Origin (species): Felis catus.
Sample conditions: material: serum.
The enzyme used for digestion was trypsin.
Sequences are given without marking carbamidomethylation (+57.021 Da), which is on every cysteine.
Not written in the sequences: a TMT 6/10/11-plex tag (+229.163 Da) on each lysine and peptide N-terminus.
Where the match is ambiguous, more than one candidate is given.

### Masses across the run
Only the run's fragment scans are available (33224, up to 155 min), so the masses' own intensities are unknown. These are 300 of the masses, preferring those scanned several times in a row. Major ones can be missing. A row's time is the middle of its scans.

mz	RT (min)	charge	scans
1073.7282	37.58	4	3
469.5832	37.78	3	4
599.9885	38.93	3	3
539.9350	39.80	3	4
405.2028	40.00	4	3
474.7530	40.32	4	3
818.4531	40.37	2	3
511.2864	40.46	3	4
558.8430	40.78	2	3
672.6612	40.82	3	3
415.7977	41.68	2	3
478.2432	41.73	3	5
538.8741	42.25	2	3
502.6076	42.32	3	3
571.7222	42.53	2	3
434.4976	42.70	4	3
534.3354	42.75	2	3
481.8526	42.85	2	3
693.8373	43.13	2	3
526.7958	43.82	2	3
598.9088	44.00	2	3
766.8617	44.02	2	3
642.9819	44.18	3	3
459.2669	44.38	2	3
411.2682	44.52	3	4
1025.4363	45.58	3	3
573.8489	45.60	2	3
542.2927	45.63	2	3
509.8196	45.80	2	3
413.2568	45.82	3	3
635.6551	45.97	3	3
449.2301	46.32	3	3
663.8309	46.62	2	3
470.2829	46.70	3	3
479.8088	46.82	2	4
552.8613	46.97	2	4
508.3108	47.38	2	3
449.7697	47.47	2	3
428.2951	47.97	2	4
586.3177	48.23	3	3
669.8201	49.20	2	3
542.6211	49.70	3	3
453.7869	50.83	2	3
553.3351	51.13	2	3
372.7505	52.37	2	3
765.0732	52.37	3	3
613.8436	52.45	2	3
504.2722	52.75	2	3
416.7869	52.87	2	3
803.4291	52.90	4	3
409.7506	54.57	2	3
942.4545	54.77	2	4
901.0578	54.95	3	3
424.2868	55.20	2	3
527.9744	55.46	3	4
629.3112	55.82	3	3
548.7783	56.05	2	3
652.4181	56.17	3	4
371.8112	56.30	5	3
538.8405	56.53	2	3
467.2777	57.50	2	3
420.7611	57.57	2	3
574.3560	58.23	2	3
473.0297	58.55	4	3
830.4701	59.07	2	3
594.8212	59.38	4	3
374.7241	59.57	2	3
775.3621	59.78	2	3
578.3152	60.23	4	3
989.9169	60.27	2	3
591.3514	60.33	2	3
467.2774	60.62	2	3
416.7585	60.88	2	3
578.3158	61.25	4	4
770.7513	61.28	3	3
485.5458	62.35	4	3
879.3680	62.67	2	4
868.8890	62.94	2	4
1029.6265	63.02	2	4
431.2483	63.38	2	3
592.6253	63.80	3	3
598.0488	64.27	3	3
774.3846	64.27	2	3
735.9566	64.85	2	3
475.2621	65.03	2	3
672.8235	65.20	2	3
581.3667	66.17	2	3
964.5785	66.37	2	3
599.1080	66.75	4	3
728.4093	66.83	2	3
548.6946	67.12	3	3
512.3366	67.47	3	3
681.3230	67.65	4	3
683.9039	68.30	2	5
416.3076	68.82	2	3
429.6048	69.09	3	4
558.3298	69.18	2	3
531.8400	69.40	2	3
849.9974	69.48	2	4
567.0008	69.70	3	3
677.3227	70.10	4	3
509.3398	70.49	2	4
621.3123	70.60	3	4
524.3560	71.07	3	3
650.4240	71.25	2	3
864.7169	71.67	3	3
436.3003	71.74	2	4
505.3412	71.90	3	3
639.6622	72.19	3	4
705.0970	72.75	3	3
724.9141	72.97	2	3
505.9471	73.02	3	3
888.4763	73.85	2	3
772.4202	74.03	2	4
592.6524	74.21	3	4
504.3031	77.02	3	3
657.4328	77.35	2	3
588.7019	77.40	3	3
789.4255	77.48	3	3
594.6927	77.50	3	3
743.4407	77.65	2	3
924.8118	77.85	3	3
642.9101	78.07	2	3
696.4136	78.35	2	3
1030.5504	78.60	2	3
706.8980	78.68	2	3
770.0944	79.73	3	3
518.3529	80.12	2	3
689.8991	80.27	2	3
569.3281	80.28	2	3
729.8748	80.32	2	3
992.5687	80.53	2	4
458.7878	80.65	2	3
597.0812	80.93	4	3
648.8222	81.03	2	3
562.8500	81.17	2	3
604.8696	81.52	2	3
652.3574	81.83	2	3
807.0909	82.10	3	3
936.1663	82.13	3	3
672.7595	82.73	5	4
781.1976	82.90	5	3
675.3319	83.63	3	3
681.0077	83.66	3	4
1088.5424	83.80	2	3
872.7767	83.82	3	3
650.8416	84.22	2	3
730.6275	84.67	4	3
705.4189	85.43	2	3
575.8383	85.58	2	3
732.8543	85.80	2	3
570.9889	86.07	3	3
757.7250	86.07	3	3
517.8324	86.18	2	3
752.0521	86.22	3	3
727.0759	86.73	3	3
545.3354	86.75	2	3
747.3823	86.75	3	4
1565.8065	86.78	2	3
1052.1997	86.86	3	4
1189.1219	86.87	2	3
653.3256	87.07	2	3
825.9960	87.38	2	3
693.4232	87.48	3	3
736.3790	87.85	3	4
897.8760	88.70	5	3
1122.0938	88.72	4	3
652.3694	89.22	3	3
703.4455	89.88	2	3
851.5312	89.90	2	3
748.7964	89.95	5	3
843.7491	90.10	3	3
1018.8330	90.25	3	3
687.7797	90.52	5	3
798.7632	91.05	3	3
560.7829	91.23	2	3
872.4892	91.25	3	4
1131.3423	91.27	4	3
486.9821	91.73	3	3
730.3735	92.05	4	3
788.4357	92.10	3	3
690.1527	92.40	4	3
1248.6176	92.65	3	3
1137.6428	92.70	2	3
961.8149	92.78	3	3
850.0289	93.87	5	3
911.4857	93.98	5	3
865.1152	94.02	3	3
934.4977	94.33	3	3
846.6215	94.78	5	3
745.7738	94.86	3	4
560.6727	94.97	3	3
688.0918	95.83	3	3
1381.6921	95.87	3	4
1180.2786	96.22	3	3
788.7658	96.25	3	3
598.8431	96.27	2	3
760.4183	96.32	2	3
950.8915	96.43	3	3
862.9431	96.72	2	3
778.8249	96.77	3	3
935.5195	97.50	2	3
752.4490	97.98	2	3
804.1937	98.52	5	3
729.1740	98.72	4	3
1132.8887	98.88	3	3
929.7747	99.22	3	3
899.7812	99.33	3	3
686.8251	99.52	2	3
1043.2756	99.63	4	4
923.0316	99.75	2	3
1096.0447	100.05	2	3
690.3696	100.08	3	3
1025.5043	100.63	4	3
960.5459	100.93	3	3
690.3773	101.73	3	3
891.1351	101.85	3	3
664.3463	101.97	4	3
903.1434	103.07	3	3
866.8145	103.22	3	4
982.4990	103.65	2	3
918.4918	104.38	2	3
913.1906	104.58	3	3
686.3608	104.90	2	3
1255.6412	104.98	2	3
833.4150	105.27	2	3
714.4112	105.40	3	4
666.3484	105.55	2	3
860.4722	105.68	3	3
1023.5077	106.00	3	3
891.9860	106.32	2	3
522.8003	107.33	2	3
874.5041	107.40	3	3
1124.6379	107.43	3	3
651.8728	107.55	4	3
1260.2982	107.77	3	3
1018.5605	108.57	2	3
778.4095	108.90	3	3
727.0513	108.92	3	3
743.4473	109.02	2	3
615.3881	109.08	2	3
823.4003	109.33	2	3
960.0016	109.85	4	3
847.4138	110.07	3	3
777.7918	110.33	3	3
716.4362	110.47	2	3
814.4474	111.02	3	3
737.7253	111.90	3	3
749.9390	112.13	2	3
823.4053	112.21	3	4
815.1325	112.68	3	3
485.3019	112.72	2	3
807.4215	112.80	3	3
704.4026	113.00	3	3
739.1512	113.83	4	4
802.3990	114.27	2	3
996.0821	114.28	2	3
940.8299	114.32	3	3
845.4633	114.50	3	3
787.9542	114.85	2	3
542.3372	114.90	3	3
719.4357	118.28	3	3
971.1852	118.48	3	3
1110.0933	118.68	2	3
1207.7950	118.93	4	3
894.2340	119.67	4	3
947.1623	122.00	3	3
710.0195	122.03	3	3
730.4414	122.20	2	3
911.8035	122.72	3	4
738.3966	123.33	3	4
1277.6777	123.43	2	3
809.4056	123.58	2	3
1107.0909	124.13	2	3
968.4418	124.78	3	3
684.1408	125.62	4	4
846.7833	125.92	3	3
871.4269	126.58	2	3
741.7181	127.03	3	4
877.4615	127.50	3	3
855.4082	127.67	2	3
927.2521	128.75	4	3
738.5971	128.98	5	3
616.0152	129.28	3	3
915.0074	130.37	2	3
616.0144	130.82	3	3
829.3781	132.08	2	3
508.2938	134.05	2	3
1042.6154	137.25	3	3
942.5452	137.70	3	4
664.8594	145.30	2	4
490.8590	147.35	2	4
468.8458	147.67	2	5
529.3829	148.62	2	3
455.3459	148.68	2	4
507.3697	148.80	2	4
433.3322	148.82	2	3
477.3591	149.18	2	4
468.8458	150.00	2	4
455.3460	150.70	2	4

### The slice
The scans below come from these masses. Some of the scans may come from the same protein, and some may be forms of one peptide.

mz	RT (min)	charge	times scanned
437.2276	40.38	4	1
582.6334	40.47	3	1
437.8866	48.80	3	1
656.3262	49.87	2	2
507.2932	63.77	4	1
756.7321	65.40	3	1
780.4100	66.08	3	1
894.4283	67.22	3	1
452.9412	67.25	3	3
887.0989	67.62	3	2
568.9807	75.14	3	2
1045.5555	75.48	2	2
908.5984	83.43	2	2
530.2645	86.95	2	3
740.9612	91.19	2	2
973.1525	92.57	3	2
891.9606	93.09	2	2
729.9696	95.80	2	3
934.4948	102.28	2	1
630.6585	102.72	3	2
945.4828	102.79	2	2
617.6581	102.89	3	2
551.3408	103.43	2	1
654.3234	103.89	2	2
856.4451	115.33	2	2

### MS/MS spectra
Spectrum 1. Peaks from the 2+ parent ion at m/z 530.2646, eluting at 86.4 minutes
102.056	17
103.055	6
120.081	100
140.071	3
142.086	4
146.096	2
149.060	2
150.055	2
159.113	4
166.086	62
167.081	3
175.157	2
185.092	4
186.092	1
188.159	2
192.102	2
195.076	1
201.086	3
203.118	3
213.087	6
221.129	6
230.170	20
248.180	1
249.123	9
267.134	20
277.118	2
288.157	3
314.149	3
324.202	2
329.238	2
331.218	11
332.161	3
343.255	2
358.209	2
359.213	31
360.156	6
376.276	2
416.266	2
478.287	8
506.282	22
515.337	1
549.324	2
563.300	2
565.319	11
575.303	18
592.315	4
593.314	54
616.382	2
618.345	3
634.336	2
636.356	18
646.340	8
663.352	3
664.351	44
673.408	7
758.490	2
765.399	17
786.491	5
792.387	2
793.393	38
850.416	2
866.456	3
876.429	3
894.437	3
Candidate peptides:
* EFSAETF 99%
Labelled peaks: y1 at 166.086, y2 at 267.134, b1 at 359.213, b2 at 506.282, b3 at 593.314, b4 at 664.351, b5 at 793.393, b6 at 894.437, y2-H2O at 249.123, b3-H2O at 575.303, b4-H2O at 646.340, b6-H2O at 876.429, a1 at 331.218, a2 at 478.287, a3 at 565.319, a4 at 636.356, a5 at 765.399, int AE at 201.086, imm E at 102.056, imm F at 120.081, intact tag at 230.170

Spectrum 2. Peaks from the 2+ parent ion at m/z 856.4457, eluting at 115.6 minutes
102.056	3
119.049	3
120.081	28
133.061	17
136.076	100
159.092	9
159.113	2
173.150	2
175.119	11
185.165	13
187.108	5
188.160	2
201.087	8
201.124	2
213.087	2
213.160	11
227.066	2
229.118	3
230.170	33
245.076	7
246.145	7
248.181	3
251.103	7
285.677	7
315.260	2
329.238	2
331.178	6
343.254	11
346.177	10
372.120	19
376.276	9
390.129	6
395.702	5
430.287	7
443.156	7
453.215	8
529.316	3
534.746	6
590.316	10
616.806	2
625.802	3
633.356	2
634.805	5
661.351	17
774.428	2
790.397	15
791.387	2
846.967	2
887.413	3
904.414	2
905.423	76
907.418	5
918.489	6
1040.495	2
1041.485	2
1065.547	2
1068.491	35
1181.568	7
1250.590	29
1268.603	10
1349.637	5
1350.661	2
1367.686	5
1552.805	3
Candidate peptides:
* LSCAEDYLSVVLN 99%
Labelled peaks: y1 at 133.061, y2 at 246.145, b1 at 343.254, b2 at 430.287, b3 at 590.316, b4 at 661.351, b5 at 790.397, b6 at 905.423, b7 at 1068.491, b8 at 1181.568, b9 at 1268.603, y2-NH3 at 229.118, b6-H2O at 887.413, b9-H2O at 1250.590, a1 at 315.260, a4 at 633.356, a7 at 1040.495, int SV-CO at 159.113, int VL-CO at 185.165, int SV at 187.108, int AE at 201.087, int LS at 201.124, int VL at 213.160, int ED-H2O at 227.066, int ED at 245.076, imm E at 102.056, imm Y at 136.076, intact tag at 230.170

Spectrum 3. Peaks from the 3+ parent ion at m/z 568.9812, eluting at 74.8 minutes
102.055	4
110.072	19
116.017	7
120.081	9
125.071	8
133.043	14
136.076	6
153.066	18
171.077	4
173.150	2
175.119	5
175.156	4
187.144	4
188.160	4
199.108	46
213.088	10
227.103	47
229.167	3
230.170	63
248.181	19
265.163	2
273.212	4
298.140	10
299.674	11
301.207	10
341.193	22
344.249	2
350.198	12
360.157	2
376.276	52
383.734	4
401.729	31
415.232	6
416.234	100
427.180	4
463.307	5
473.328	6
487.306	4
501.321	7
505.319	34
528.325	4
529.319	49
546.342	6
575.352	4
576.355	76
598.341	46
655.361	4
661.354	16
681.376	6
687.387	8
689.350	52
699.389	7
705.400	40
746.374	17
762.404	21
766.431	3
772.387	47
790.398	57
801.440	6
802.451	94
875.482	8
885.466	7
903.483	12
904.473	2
Candidate peptides:
* ADLCTLPEAEK 99%
Labelled peaks: y1 at 376.276, y2 at 505.319, y3 at 576.355, y4 at 705.400, y5 at 802.451, y5²⁺ at 401.729, b1 at 301.207, b2 at 416.234, b3 at 529.319, b4 at 689.350, b5 at 790.398, b6 at 903.483, y2-H2O at 487.306, y4-H2O at 687.387, b5-H2O at 772.387, b6-H2O at 885.466, a1 at 273.212, a3 at 501.321, a4 at 661.354, a5 at 762.404, a6 at 875.482, int PE-CO at 199.108, int PE at 227.103, int PEA at 298.140, int PEAE at 427.180, imm E at 102.055, imm C(cam) at 133.043, intact tag at 230.170

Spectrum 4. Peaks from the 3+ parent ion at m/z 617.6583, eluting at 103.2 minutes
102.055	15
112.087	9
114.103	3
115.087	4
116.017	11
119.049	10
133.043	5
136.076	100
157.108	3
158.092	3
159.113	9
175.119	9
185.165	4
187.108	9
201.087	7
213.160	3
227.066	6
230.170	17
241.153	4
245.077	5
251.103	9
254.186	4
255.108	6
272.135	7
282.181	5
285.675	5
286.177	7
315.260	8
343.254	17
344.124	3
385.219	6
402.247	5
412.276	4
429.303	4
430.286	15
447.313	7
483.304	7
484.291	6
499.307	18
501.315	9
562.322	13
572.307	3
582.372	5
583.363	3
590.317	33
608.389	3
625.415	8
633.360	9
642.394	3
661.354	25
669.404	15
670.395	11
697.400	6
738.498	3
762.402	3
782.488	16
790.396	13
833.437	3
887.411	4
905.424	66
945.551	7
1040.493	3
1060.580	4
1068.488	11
Candidate peptides: unknown

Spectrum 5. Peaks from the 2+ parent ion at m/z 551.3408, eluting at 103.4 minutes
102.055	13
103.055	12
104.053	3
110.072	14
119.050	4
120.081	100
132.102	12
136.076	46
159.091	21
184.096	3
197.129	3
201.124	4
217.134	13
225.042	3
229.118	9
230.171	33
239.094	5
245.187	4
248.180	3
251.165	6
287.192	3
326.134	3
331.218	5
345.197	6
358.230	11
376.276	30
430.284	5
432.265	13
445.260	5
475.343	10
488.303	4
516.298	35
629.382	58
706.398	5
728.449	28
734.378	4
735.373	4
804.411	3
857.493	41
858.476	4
Candidate peptides:
* QSALVELL 99%
Labelled peaks: y1 at 132.102, y2 at 245.187, b1 at 358.230, b2 at 445.260, b3 at 516.298, b4 at 629.382, b5 at 728.449, b6 at 857.493, a3 at 488.303, imm E at 102.055, intact tag at 230.171

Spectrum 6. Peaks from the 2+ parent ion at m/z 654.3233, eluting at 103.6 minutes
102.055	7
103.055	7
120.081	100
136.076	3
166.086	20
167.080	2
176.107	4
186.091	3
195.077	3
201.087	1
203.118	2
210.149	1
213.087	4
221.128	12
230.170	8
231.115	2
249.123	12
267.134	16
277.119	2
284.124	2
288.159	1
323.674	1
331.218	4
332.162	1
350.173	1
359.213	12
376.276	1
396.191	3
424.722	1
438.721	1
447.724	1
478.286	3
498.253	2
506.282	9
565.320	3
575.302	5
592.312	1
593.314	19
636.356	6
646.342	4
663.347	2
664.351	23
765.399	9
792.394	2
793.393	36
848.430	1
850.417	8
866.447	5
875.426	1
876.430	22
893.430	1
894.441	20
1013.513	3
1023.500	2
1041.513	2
Relative to scan 1, this peptide measures about 248.12 Da heavier. Shared peaks include scan 1's b1, b2, b3, b4, b5, b6, y1 and y2.
Candidate peptides:
* EFSAETFTF 99%
Labelled peaks: y1 at 166.086, y2 at 267.134, b1 at 359.213, b2 at 506.282, b3 at 593.314, b4 at 664.351, b5 at 793.393, b6 at 894.441, b7 at 1041.513, y2-H2O at 249.123, y3-H2O at 396.191, b3-H2O at 575.302, b4-H2O at 646.342, b6-H2O at 876.430, b7-H2O at 1023.500, a1 at 331.218, a2 at 478.286, a3 at 565.320, a4 at 636.356, a5 at 765.399, a6 at 866.447, a7 at 1013.513, int AE at 201.087, int TFT-H2O at 332.162, int TFT at 350.173, imm E at 102.055, imm F at 120.081, intact tag at 230.170

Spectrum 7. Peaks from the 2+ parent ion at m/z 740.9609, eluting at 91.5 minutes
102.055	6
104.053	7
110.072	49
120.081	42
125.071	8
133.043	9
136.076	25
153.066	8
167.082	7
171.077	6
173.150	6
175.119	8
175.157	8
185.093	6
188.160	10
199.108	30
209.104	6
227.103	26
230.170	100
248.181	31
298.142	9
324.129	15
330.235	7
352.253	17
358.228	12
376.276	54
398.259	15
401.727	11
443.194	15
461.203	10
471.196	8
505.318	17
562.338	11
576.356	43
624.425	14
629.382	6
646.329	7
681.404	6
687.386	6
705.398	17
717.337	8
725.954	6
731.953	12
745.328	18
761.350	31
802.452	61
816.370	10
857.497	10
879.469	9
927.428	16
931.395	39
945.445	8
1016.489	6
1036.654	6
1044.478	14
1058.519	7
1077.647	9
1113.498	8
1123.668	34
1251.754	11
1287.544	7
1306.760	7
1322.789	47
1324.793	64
Candidate peptides:
* QSALVELLK plus a sodium ion in place of a proton (+21.982 Da), site not determined 35%
* none of these 65%
Labelled peaks: y1 at 376.276, y7 at 1036.654, y8 at 1123.668, y8²⁺ at 562.338, b1 at 358.228, b4 at 629.382, b6 at 879.469, a1 at 330.235, precursor-H2O²⁺ at 731.953, intact tag at 230.170

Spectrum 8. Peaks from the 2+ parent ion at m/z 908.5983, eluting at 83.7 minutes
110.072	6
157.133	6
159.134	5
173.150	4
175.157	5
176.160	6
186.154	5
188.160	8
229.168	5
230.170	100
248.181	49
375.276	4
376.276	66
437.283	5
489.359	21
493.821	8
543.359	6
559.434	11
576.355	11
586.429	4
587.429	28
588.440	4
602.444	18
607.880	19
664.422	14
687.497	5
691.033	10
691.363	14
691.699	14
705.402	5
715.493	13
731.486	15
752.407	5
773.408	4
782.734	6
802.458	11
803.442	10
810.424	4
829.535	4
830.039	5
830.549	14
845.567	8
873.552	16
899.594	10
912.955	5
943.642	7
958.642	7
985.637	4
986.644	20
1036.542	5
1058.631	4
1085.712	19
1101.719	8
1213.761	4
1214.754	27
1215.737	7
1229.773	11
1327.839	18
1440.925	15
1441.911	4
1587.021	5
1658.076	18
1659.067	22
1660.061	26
Candidate peptides:
* KQSALVELLK 99%
Labelled peaks: y1 at 376.276, y2 at 489.359, y3 at 602.444, y4 at 731.486, y5 at 830.549, y6 at 943.642, y8 at 1101.719, y9 at 1229.773, b1 at 587.429, b2 at 715.493, b4 at 873.552, b5 at 986.644, b5²⁺ at 493.821, b6 at 1085.712, b6²⁺ at 543.359, b7 at 1214.754, b7²⁺ at 607.880, b8 at 1327.839, b8²⁺ at 664.422, b9 at 1440.925, a1 at 559.434, a2 at 687.497, a4 at 845.567, a5 at 958.642, precursor-H2O²⁺ at 899.594, intact tag at 230.170

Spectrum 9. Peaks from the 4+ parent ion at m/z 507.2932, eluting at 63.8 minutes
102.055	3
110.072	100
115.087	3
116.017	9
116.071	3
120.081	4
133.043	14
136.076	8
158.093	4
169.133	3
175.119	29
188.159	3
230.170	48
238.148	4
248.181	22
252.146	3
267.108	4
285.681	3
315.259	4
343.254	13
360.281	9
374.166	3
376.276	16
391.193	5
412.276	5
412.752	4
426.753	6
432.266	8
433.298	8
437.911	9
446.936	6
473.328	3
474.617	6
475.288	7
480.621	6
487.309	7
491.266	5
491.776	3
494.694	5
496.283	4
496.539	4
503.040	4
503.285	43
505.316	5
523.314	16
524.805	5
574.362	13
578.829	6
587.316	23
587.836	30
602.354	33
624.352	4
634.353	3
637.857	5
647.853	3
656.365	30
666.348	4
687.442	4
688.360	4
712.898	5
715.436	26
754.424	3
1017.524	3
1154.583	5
Candidate peptides:
* LCVLHEKTPVSER 99%
Labelled peaks: y1 at 175.119, y3 at 391.193, y5 at 587.316, y6 at 688.360, y7²⁺ at 523.314, y8²⁺ at 587.836, y9²⁺ at 656.365, y9³⁺ at 437.911, y10²⁺ at 712.898, b1 at 343.254, b2 at 503.285, b3 at 602.354, b4 at 715.436, b5²⁺ at 426.753, b7³⁺ at 446.936, b8³⁺ at 480.621, y1-NH3 at 158.093, y3-NH3 at 374.166, y8-H2O²⁺ at 578.829, y9-NH3²⁺ at 647.853, a1 at 315.259, a2 at 475.288, a3 at 574.362, a4 at 687.442, precursor-NH3⁴⁺ at 503.040, int HE at 267.108, int EK at 487.309, imm E at 102.055, imm H at 110.072, imm C(cam) at 133.043, intact tag at 230.170

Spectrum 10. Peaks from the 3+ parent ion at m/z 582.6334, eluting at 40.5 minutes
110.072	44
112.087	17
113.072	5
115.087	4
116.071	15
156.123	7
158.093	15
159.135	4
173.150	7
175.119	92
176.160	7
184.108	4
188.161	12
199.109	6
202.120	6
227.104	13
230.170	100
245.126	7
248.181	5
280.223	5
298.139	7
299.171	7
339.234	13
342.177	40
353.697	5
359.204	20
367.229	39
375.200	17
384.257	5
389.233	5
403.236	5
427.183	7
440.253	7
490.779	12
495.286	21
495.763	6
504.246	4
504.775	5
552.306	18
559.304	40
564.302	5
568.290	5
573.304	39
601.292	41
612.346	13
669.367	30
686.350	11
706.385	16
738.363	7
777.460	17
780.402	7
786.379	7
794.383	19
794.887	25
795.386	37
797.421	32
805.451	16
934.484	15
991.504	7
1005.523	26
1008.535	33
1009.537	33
Candidate peptides:
* KCCTHPEAER 98%
Labelled peaks: y1 at 175.119, y3 at 375.200, y4 at 504.246, y5 at 601.292, y6 at 738.363, b4 at 1008.535, b4²⁺ at 504.775, b5²⁺ at 573.304, b7²⁺ at 686.350, b9²⁺ at 786.379, y1-NH3 at 158.093, b4-NH3 at 991.504, b4-H2O²⁺ at 495.763, b5-H2O²⁺ at 564.302, int PEA at 298.139, int PEAE at 427.183, imm H at 110.072, imm R-NH3 at 112.087, intact tag at 230.170, b4 isotope at 1009.537

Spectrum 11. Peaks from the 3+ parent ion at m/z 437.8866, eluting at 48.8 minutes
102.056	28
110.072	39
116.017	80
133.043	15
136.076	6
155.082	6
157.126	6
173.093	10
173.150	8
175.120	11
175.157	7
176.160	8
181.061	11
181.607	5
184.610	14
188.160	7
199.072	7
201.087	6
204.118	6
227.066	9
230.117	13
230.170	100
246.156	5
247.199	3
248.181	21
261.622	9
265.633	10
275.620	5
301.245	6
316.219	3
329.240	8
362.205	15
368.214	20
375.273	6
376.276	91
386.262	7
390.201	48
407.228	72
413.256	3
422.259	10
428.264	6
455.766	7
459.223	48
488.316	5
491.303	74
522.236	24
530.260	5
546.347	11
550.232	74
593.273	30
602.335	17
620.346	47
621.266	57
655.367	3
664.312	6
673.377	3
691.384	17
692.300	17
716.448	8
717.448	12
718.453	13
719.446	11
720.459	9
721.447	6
Candidate peptides:
* CCAAEDK 99%
Labelled peaks: y1 at 376.276, y2 at 491.303, y2²⁺ at 246.156, y3 at 620.346, y4 at 691.384, b1 at 390.201, b2 at 550.232, b3 at 621.266, b4 at 692.300, y3-H2O at 602.335, y4-H2O at 673.377, a1 at 362.205, a2 at 522.236, a3 at 593.273, a4 at 664.312, int AE-CO at 173.093, int AE at 201.087, imm E at 102.056, imm C(cam) at 133.043, intact tag at 230.170

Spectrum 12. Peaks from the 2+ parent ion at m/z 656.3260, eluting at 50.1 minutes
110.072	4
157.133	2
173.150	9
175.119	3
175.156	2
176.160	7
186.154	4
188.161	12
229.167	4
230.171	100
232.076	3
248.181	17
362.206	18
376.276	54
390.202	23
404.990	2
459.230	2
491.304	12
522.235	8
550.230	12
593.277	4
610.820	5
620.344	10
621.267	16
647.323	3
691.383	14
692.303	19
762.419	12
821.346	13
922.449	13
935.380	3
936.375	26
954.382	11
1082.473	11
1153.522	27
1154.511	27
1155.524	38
The same neutral mass as scan 11, at another charge. Recurring here: that scan's b1, b2, b3, b4, y1, y2, y3 and y4.
Candidate peptides:
* CCAAEDK 99%
Labelled peaks: y1 at 376.276, y2 at 491.304, y3 at 620.344, y4 at 691.383, y5 at 762.419, y6 at 922.449, b1 at 390.202, b2 at 550.230, b3 at 621.267, b4 at 692.303, b5 at 821.346, b6 at 936.375, a1 at 362.206, a2 at 522.235, a3 at 593.277, precursor-H2O²⁺ at 647.323, int CA at 232.076, intact tag at 230.171

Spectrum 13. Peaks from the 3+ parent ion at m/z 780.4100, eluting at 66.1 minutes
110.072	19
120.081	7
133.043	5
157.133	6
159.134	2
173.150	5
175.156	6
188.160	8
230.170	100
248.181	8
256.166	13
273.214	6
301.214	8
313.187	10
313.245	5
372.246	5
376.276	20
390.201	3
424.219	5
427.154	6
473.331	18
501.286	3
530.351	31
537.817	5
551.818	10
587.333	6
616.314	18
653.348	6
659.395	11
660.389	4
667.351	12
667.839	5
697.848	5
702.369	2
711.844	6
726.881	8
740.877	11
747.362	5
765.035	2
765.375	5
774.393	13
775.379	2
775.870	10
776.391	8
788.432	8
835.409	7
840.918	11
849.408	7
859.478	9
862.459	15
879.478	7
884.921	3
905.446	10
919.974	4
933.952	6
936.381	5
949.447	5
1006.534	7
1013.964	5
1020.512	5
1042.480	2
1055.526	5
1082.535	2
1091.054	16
Candidate peptides:
* AAEDKEACFAEEGPK 99%
Labelled peaks: y1 at 376.276, y2 at 473.331, y3 at 530.351, y4 at 659.395, y5 at 788.432, y6 at 859.478, y7 at 1006.534, y11²⁺ at 862.459, y12²⁺ at 919.974, b2 at 372.246, b3 at 501.286, b4 at 616.314, b6²⁺ at 551.818, b7²⁺ at 587.333, b8²⁺ at 667.351, b9²⁺ at 740.877, b10²⁺ at 776.391, b11²⁺ at 840.918, b12²⁺ at 905.446, b13²⁺ at 933.952, a1 at 273.214, precursor-H2O³⁺ at 774.393, imm F at 120.081, imm C(cam) at 133.043, intact tag at 230.170

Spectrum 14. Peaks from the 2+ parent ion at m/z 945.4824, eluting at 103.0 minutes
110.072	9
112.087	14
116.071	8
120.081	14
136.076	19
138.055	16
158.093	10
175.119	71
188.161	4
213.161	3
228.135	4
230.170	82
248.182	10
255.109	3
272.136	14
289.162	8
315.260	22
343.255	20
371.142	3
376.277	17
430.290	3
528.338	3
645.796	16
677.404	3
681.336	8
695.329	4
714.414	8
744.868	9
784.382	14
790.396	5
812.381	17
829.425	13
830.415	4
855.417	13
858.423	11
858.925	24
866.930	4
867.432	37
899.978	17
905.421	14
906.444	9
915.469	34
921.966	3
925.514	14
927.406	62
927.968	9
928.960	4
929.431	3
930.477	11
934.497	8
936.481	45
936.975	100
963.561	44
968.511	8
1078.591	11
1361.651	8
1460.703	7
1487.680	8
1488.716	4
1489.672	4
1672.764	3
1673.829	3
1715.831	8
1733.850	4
Candidate peptides:
* LSCAEDYLSVVLNR with a sodium ion in place of a proton (+21.982 Da); the site is not settled 90%
Labelled peaks: y1 at 175.119, y2 at 289.162, y8 at 963.561, y9 at 1078.591, b1 at 343.255, b2 at 430.290, b5 at 812.381, b6 at 927.406, b11 at 1488.716, y1-NH3 at 158.093, y2-NH3 at 272.136, a1 at 315.260, a5 at 784.382, precursor-H2O²⁺ at 936.481, precursor-NH3²⁺ at 936.975, int VL at 213.161, int LN at 228.135, imm R-NH3 at 112.087, imm Y at 136.076, intact tag at 230.170

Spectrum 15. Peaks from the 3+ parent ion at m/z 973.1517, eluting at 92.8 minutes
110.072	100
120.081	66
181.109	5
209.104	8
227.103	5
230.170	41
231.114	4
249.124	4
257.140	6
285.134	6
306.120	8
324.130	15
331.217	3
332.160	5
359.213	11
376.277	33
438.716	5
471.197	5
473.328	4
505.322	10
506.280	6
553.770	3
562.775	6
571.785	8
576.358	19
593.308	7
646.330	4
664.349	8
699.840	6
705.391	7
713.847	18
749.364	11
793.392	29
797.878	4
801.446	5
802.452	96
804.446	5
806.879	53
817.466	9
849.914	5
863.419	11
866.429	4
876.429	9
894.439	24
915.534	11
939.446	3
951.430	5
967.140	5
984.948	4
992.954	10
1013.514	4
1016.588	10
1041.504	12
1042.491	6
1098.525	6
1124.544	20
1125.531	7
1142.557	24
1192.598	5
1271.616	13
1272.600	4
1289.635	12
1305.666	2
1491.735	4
Candidate peptides: no reliable match

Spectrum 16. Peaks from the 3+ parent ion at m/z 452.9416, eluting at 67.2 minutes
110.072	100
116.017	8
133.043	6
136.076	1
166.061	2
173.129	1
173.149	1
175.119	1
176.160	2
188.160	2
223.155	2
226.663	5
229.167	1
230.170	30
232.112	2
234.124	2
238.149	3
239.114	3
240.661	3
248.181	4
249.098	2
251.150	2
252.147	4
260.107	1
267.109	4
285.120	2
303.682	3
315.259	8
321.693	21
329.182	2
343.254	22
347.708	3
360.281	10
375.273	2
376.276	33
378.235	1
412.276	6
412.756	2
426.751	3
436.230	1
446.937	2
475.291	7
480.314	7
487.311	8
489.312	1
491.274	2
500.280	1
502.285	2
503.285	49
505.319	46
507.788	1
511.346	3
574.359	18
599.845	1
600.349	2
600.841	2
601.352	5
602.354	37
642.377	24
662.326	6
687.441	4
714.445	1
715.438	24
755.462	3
Against scan 9, the neutral mass is about 669.34 Da lighter. Shared peaks include that scan's b1, b2, b3, b4 and b5²⁺. Shifted by that mass, divided by the ion's charge: that scan's y9²⁺ to 321.693 (y3²⁺ here), y10²⁺ to 378.235 (y4²⁺ here).
Candidate peptides:
* LCVLHEK 99%
Labelled peaks: y1 at 376.276, y2 at 505.319, y3 at 642.377, y3²⁺ at 321.693, y4 at 755.462, y4²⁺ at 378.235, y6²⁺ at 507.788, b1 at 343.254, b2 at 503.285, b3 at 602.354, b4 at 715.438, b5²⁺ at 426.751, b6²⁺ at 491.274, y2-H2O at 487.311, a1 at 315.259, a2 at 475.291, a3 at 574.359, a4 at 687.441, precursor-H2O³⁺ at 446.937, int LH-CO at 223.155, int CV-CO at 232.112, int HE-CO at 239.114, int HE-H2O at 249.098, int LH at 251.150, int CV at 260.107, int HE at 267.109, imm H at 110.072, imm C(cam) at 133.043, intact tag at 230.170

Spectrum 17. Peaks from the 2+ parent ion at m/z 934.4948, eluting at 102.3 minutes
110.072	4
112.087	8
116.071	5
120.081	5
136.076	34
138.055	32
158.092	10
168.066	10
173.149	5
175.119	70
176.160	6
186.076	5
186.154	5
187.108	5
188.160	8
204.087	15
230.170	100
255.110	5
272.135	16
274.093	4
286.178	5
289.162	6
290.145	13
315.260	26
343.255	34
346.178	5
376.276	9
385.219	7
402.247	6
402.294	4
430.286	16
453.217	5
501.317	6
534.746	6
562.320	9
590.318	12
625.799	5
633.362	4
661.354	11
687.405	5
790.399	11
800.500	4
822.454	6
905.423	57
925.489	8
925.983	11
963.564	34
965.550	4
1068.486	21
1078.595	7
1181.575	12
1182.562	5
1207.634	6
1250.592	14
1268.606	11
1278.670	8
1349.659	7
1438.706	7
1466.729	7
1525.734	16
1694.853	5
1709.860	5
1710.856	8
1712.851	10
Compared with scan 14, the neutral mass is about 21.98 Da lighter. Shared peaks include scan 14's b1, b2, y1, y2, y8 and y9. Moved by the same mass: that scan's b5 to 790.399, b6 to 905.423, b11 to 1466.729.
Candidate peptides:
* LSCAEDYLSVVLNR 99%
Labelled peaks: y1 at 175.119, y2 at 289.162, y3 at 402.247, y4 at 501.317, y7 at 800.500, y8 at 963.564, y9 at 1078.595, y10 at 1207.634, y11 at 1278.670, y12 at 1438.706, y13 at 1525.734, b1 at 343.255, b2 at 430.286, b3 at 590.318, b4 at 661.354, b5 at 790.399, b6 at 905.423, b7 at 1068.486, b8 at 1181.575, b9 at 1268.606, b11 at 1466.729, y1-NH3 at 158.092, y2-NH3 at 272.135, y3-NH3 at 385.219, b9-H2O at 1250.592, b10-H2O at 1349.659, a1 at 315.260, a2 at 402.294, a3 at 562.320, a4 at 633.362, precursor-H2O²⁺ at 925.489, precursor-NH3²⁺ at 925.983, int SV at 187.108, int SVV at 286.178, imm R-NH3 at 112.087, imm Y at 136.076, intact tag at 230.170

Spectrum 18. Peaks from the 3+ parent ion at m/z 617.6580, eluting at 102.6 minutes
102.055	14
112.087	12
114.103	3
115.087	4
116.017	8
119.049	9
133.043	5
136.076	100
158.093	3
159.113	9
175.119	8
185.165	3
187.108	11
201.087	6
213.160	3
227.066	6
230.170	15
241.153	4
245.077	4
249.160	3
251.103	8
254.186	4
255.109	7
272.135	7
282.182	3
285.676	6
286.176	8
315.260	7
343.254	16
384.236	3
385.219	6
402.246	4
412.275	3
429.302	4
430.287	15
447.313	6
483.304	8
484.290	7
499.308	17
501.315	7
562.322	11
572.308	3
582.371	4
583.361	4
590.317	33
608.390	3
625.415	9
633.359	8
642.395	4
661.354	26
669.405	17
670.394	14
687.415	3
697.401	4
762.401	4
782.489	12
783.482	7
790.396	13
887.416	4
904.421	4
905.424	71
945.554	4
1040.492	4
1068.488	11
Candidate peptides: unassigned

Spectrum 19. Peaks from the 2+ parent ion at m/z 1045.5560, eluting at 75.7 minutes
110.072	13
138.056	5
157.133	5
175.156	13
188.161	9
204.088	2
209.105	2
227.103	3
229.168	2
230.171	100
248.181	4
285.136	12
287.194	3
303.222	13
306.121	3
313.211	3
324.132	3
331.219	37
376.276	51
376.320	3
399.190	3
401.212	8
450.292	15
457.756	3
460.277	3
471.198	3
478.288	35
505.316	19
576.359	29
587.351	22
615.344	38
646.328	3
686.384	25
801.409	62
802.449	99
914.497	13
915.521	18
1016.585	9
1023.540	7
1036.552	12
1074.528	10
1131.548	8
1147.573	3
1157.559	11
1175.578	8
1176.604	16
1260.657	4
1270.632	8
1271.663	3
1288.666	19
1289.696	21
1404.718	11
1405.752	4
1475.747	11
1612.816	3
Compared with scan 3, this peptide measures about 385.18 Da heavier. Recurring here: that scan's y1, y2, y3 and y5. Shifted by that mass: scan 3's b1 to 686.384 (b4 here), b2 to 801.409 (b5 here), b3 to 914.497 (b6 here), b4 to 1074.528 (b7 here), b5 to 1175.578 (b8 here).
Candidate peptides:
* TFHADLCTLPEAEK 99%
Labelled peaks: y1 at 376.276, y2 at 505.316, y3 at 576.359, y5 at 802.449, y6 at 915.521, y7 at 1016.585, y8 at 1176.604, y9 at 1289.696, y10 at 1404.718, y11 at 1475.747, y12 at 1612.816, b1 at 331.219, b2 at 478.288, b3 at 615.344, b4 at 686.384, b5 at 801.409, b6 at 914.497, b7 at 1074.528, b8 at 1175.578, b9 at 1288.666, y9-H2O at 1271.663, b2-H2O at 460.277, b8-H2O at 1157.559, b9-H2O at 1270.632, a1 at 303.222, a2 at 450.292, a3 at 587.351, a8 at 1147.573, a9 at 1260.657, precursor-H2O²⁺ at 1036.552, int HA at 209.105, int PE at 227.103, int FH at 285.136, int HAD at 324.132, int FHAD at 471.198, imm H at 110.072, intact tag at 230.171

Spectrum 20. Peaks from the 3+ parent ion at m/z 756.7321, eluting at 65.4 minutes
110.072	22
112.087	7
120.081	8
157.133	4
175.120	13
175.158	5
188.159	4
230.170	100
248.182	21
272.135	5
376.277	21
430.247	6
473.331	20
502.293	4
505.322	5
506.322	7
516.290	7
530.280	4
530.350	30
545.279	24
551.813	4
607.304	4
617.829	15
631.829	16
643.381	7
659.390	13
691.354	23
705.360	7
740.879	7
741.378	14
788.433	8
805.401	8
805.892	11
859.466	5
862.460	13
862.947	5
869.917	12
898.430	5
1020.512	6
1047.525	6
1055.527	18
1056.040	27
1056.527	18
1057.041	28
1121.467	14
Compared with scan 13, this peptide measures about 71.03 Da lighter. The peaks in common include scan 13's y1, y2, y3, y4, y5, y6 and y11²⁺. Moved by the same mass, divided by the ion's charge: scan 13's b3 to 430.247 (b2 here), b4 to 545.279 (b3 here), b6²⁺ to 516.290 (b5²⁺ here), b7²⁺ to 551.813 (b6²⁺ here), b8²⁺ to 631.829 (b7²⁺ here).
Candidate peptides:
* AEDKEACFAEEGPK 99%
Labelled peaks: y1 at 376.277, y2 at 473.331, y3 at 530.350, y4 at 659.390, y5 at 788.433, y6 at 859.466, y11²⁺ at 862.460, b2 at 430.247, b3 at 545.279, b5²⁺ at 516.290, b6²⁺ at 551.813, b7²⁺ at 631.829, b8²⁺ at 705.360, b9²⁺ at 740.879, b10²⁺ at 805.401, b11²⁺ at 869.917, b12²⁺ at 898.430, imm F at 120.081, intact tag at 230.170

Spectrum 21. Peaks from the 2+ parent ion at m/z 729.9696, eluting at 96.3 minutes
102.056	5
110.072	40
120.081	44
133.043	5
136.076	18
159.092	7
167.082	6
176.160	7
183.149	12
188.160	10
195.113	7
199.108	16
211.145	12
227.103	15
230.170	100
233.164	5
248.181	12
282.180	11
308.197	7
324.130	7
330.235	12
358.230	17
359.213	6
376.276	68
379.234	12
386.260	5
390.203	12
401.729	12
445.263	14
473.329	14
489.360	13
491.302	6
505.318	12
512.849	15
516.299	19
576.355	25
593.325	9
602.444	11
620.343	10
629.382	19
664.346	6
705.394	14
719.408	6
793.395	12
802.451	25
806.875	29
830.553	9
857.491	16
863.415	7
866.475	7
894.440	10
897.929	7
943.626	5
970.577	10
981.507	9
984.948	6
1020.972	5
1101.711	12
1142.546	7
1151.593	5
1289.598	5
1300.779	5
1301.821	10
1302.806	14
Against scan 8, the neutral mass is about 357.26 Da lighter. Shared peaks include scan 8's y1, y2, y3, y5 and y8. Moved by the same mass: scan 8's b2 to 358.230 (b1 here), b4 to 516.299 (b3 here), b5 to 629.382 (b4 here), b7 to 857.491 (b6 here), b8 to 970.577 (b7 here).
Candidate peptides:
* QSALVELLK 99%
Labelled peaks: y1 at 376.276, y2 at 489.360, y3 at 602.444, y5 at 830.553, y8 at 1101.711, b1 at 358.230, b2 at 445.263, b3 at 516.299, b4 at 629.382, b6 at 857.491, b7 at 970.577, a1 at 330.235, imm E at 102.056, intact tag at 230.170

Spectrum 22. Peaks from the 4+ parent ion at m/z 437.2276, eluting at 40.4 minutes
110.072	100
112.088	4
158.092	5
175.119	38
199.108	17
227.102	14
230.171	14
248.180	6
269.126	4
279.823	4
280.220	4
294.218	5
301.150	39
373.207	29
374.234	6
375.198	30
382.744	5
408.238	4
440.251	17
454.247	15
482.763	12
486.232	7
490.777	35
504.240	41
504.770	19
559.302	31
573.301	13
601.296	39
The same neutral mass as scan 10, at another charge and at about the same time. The peaks in common include scan 10's b4²⁺, b5²⁺, y1, y3, y4 and y5.
Candidate peptides:
* KCCTHPEAER 99%
Labelled peaks: y1 at 175.119, y3 at 375.198, y4 at 504.240, y5 at 601.296, y5²⁺ at 301.150, b1²⁺ at 294.218, b2²⁺ at 374.234, b3²⁺ at 454.247, b4²⁺ at 504.770, b5²⁺ at 573.301, y1-NH3 at 158.092, y4-H2O at 486.232, int PE-CO at 199.108, int PE at 227.102, imm H at 110.072, imm R-NH3 at 112.088, intact tag at 230.171

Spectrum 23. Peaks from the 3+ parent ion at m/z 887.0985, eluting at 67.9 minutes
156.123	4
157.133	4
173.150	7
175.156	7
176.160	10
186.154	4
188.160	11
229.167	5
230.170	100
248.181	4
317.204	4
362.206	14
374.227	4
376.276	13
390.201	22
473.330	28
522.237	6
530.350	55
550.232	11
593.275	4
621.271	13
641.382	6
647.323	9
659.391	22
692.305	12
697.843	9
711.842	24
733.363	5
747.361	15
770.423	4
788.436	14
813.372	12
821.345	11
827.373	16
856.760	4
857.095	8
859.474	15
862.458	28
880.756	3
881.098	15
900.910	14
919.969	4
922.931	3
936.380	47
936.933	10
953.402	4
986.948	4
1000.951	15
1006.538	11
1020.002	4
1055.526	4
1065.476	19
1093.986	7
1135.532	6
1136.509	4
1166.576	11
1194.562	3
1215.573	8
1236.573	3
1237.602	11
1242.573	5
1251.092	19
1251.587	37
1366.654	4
Relative to scan 13, this peptide measures about 320.07 Da heavier. Shared peaks include scan 13's y2, y3, y4, y5, y6, y7, y11²⁺ and y12²⁺. Moved by the same mass, divided by the ion's charge: scan 13's b2 to 692.305 (b4 here), b3 to 821.345 (b5 here), b4 to 936.380 (b6 here), b6²⁺ to 711.842 (b8²⁺ here), b7²⁺ to 747.361 (b9²⁺ here).
Candidate peptides:
* CCAAEDKEACFAEEGPK 99%
Labelled peaks: y1 at 376.276, y2 at 473.330, y3 at 530.350, y4 at 659.391, y5 at 788.436, y6 at 859.474, y7 at 1006.538, y8 at 1166.576, y9 at 1237.602, y10 at 1366.654, y11²⁺ at 862.458, y12²⁺ at 919.969, y14²⁺ at 1020.002, y15²⁺ at 1055.526, y16²⁺ at 1135.532, b1 at 390.201, b2 at 550.232, b3 at 621.271, b4 at 692.305, b5 at 821.345, b6 at 936.380, b7²⁺ at 647.323, b8²⁺ at 711.842, b9²⁺ at 747.361, b10²⁺ at 827.373, b11²⁺ at 900.910, b13²⁺ at 1000.951, b14²⁺ at 1065.476, b15²⁺ at 1093.986, y4-H2O at 641.382, y5-H2O at 770.423, a1 at 362.206, a2 at 522.237, a3 at 593.275, precursor-H2O³⁺ at 881.098, intact tag at 230.170

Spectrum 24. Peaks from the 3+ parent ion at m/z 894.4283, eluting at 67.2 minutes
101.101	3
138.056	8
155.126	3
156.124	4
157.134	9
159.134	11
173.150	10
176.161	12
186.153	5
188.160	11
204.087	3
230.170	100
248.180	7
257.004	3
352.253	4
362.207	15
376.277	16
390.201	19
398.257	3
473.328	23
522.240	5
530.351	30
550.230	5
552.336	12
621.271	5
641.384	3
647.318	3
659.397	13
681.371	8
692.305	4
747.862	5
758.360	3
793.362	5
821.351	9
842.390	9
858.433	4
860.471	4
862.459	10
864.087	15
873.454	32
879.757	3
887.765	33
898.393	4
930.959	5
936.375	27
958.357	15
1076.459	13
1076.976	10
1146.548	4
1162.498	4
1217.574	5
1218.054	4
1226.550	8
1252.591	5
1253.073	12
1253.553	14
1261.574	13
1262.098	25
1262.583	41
Compared with scan 23, the neutral mass is about 21.99 Da heavier. Shared peaks include scan 23's b4, b5, b6, b7²⁺, y1, y2, y3 and y4. Moved by the same mass, divided by the ion's charge: that scan's b9²⁺ to 758.360, b14²⁺ to 1076.459, y11²⁺ to 873.454, y12²⁺ to 930.959, y16²⁺ to 1146.548.
Candidate peptides:
* CCAAEDKEACFAEEGPK plus a sodium ion in place of a proton (+21.982 Da), site not determined 90%
Labelled peaks: y1 at 376.277, y2 at 473.328, y3 at 530.351, y4 at 659.397, y11²⁺ at 873.454, y12²⁺ at 930.959, y16²⁺ at 1146.548, b1 at 390.201, b2 at 550.230, b3 at 621.271, b4 at 692.305, b5 at 821.351, b6 at 936.375, b7²⁺ at 647.318, b9²⁺ at 758.360, b14²⁺ at 1076.459, y4-H2O at 641.384, a1 at 362.207, a2 at 522.240, intact tag at 230.170

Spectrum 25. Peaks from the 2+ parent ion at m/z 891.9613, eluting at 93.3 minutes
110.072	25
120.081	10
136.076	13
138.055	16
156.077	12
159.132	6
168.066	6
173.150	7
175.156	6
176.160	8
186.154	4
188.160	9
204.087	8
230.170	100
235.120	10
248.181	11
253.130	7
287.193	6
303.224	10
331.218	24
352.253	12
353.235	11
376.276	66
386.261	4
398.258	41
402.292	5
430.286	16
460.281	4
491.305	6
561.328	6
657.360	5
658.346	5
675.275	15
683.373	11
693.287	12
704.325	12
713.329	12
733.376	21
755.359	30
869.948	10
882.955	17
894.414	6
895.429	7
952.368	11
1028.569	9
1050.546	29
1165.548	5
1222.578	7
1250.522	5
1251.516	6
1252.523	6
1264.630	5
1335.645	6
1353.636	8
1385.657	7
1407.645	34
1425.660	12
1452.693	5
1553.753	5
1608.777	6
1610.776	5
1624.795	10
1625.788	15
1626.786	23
Candidate peptides:
* TVMGDFGSFVDK + a sodium ion in place of a proton (+21.982 Da) (site open) 90%
Labelled peaks: y1 at 376.276, y2 at 491.305, y7 at 1028.569, y9 at 1222.578, y10 at 1353.636, y11 at 1452.693, b1 at 331.218, b2 at 430.286, b3 at 561.328, b5 at 755.359, b11 at 1407.645, a1 at 303.224, a2 at 402.292, precursor-H2O²⁺ at 882.955, imm F at 120.081, intact tag at 230.170

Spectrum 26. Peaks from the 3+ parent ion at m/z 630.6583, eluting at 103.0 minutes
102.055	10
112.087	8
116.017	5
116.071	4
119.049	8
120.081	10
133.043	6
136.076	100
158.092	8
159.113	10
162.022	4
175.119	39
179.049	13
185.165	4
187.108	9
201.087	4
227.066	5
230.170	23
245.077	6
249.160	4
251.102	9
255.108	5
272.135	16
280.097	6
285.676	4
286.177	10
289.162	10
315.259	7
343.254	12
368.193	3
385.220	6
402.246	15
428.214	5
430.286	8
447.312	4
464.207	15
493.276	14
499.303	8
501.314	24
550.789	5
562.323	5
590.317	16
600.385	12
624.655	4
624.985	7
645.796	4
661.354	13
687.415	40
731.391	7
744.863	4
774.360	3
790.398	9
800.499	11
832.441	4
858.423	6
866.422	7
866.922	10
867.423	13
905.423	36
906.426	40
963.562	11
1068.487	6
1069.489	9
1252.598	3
The same neutral mass as scan 14, at another charge and at about the same time. A modification may sit on another residue here, which would move the fragments between the two sites. Shared peaks include that scan's b1, b2, y1, y2 and y8.
Candidate peptides:
* LSCAEDYLSVVLNR and a sodium ion in place of a proton (+21.982 Da), position not fixed by the fragments 90%
Labelled peaks: y1 at 175.119, y2 at 289.162, y3 at 402.246, y4 at 501.314, y5 at 600.385, y6 at 687.415, y7 at 800.499, y8 at 963.562, y9²⁺ at 550.789, y13²⁺ at 774.360, b1 at 343.254, b2 at 430.286, b3 at 590.317, b4 at 661.354, b5 at 790.398, y1-NH3 at 158.092, y2-NH3 at 272.135, y3-NH3 at 385.220, a1 at 315.259, a3 at 562.323, precursor-H2O³⁺ at 624.655, precursor-NH3³⁺ at 624.985, int SV-CO at 159.113, int SV at 187.108, int AE at 201.087, int SVV at 286.177, imm E at 102.055, imm R-NH3 at 112.087, imm C(cam) at 133.043, imm Y at 136.076, intact tag at 230.170

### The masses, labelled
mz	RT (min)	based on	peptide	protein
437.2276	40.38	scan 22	KCCTHPEAER	ALB
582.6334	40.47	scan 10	KCCTHPEAER	ALB
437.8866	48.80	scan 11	CCAAEDK	ALB
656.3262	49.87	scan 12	CCAAEDK	ALB
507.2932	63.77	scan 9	LCVLHEKTPVSER	ALB
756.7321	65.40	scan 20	AEDKEACFAEEGPK	ALB
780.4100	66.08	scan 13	AAEDKEACFAEEGPK	ALB
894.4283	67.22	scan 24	CCAAEDKEACFAEEGPK plus a sodium ion in place of a proton (+21.982 Da), site not determined	ALB
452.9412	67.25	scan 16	LCVLHEK	ALB
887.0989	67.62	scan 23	CCAAEDKEACFAEEGPK	ALB
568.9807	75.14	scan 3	ADLCTLPEAEK	ALB
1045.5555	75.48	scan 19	TFHADLCTLPEAEK	ALB
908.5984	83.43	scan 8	KQSALVELLK	ALB
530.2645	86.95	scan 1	EFSAETF	ALB
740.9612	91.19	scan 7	QSALVELLK with a sodium ion in place of a proton (+21.982 Da) (unlocalised) (only a guess)	ALB, if the peptide is right
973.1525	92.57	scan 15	unlabelled	-
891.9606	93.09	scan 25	TVMGDFGSFVDK with a sodium ion in place of a proton (+21.982 Da) (unlocalised)	ALB
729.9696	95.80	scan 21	QSALVELLK	ALB
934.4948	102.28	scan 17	LSCAEDYLSVVLNR	ALB
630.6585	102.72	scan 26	LSCAEDYLSVVLNR and a sodium ion in place of a proton (+21.982 Da), position not fixed by the fragments	ALB
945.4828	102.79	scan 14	LSCAEDYLSVVLNR + a sodium ion in place of a proton (+21.982 Da) (site open)	ALB
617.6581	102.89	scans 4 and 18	unlabelled	-
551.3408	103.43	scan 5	QSALVELL	ALB
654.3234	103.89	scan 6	EFSAETFTF	ALB
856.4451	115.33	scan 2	LSCAEDYLSVVLN	ALB

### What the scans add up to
- Scans 1, 2, 3, 5, 6, 8, 9, 10, 11, 12, 13, 14, 16, 17, 19, 20, 21, 22, 23, 24, 25 and 26: 17 peptides of Albumin (ALB, P49064). These scans cover residues 460-496, 525-545, 549-558 and 570-598 of its 608 residues. Scan 7 may belong here too.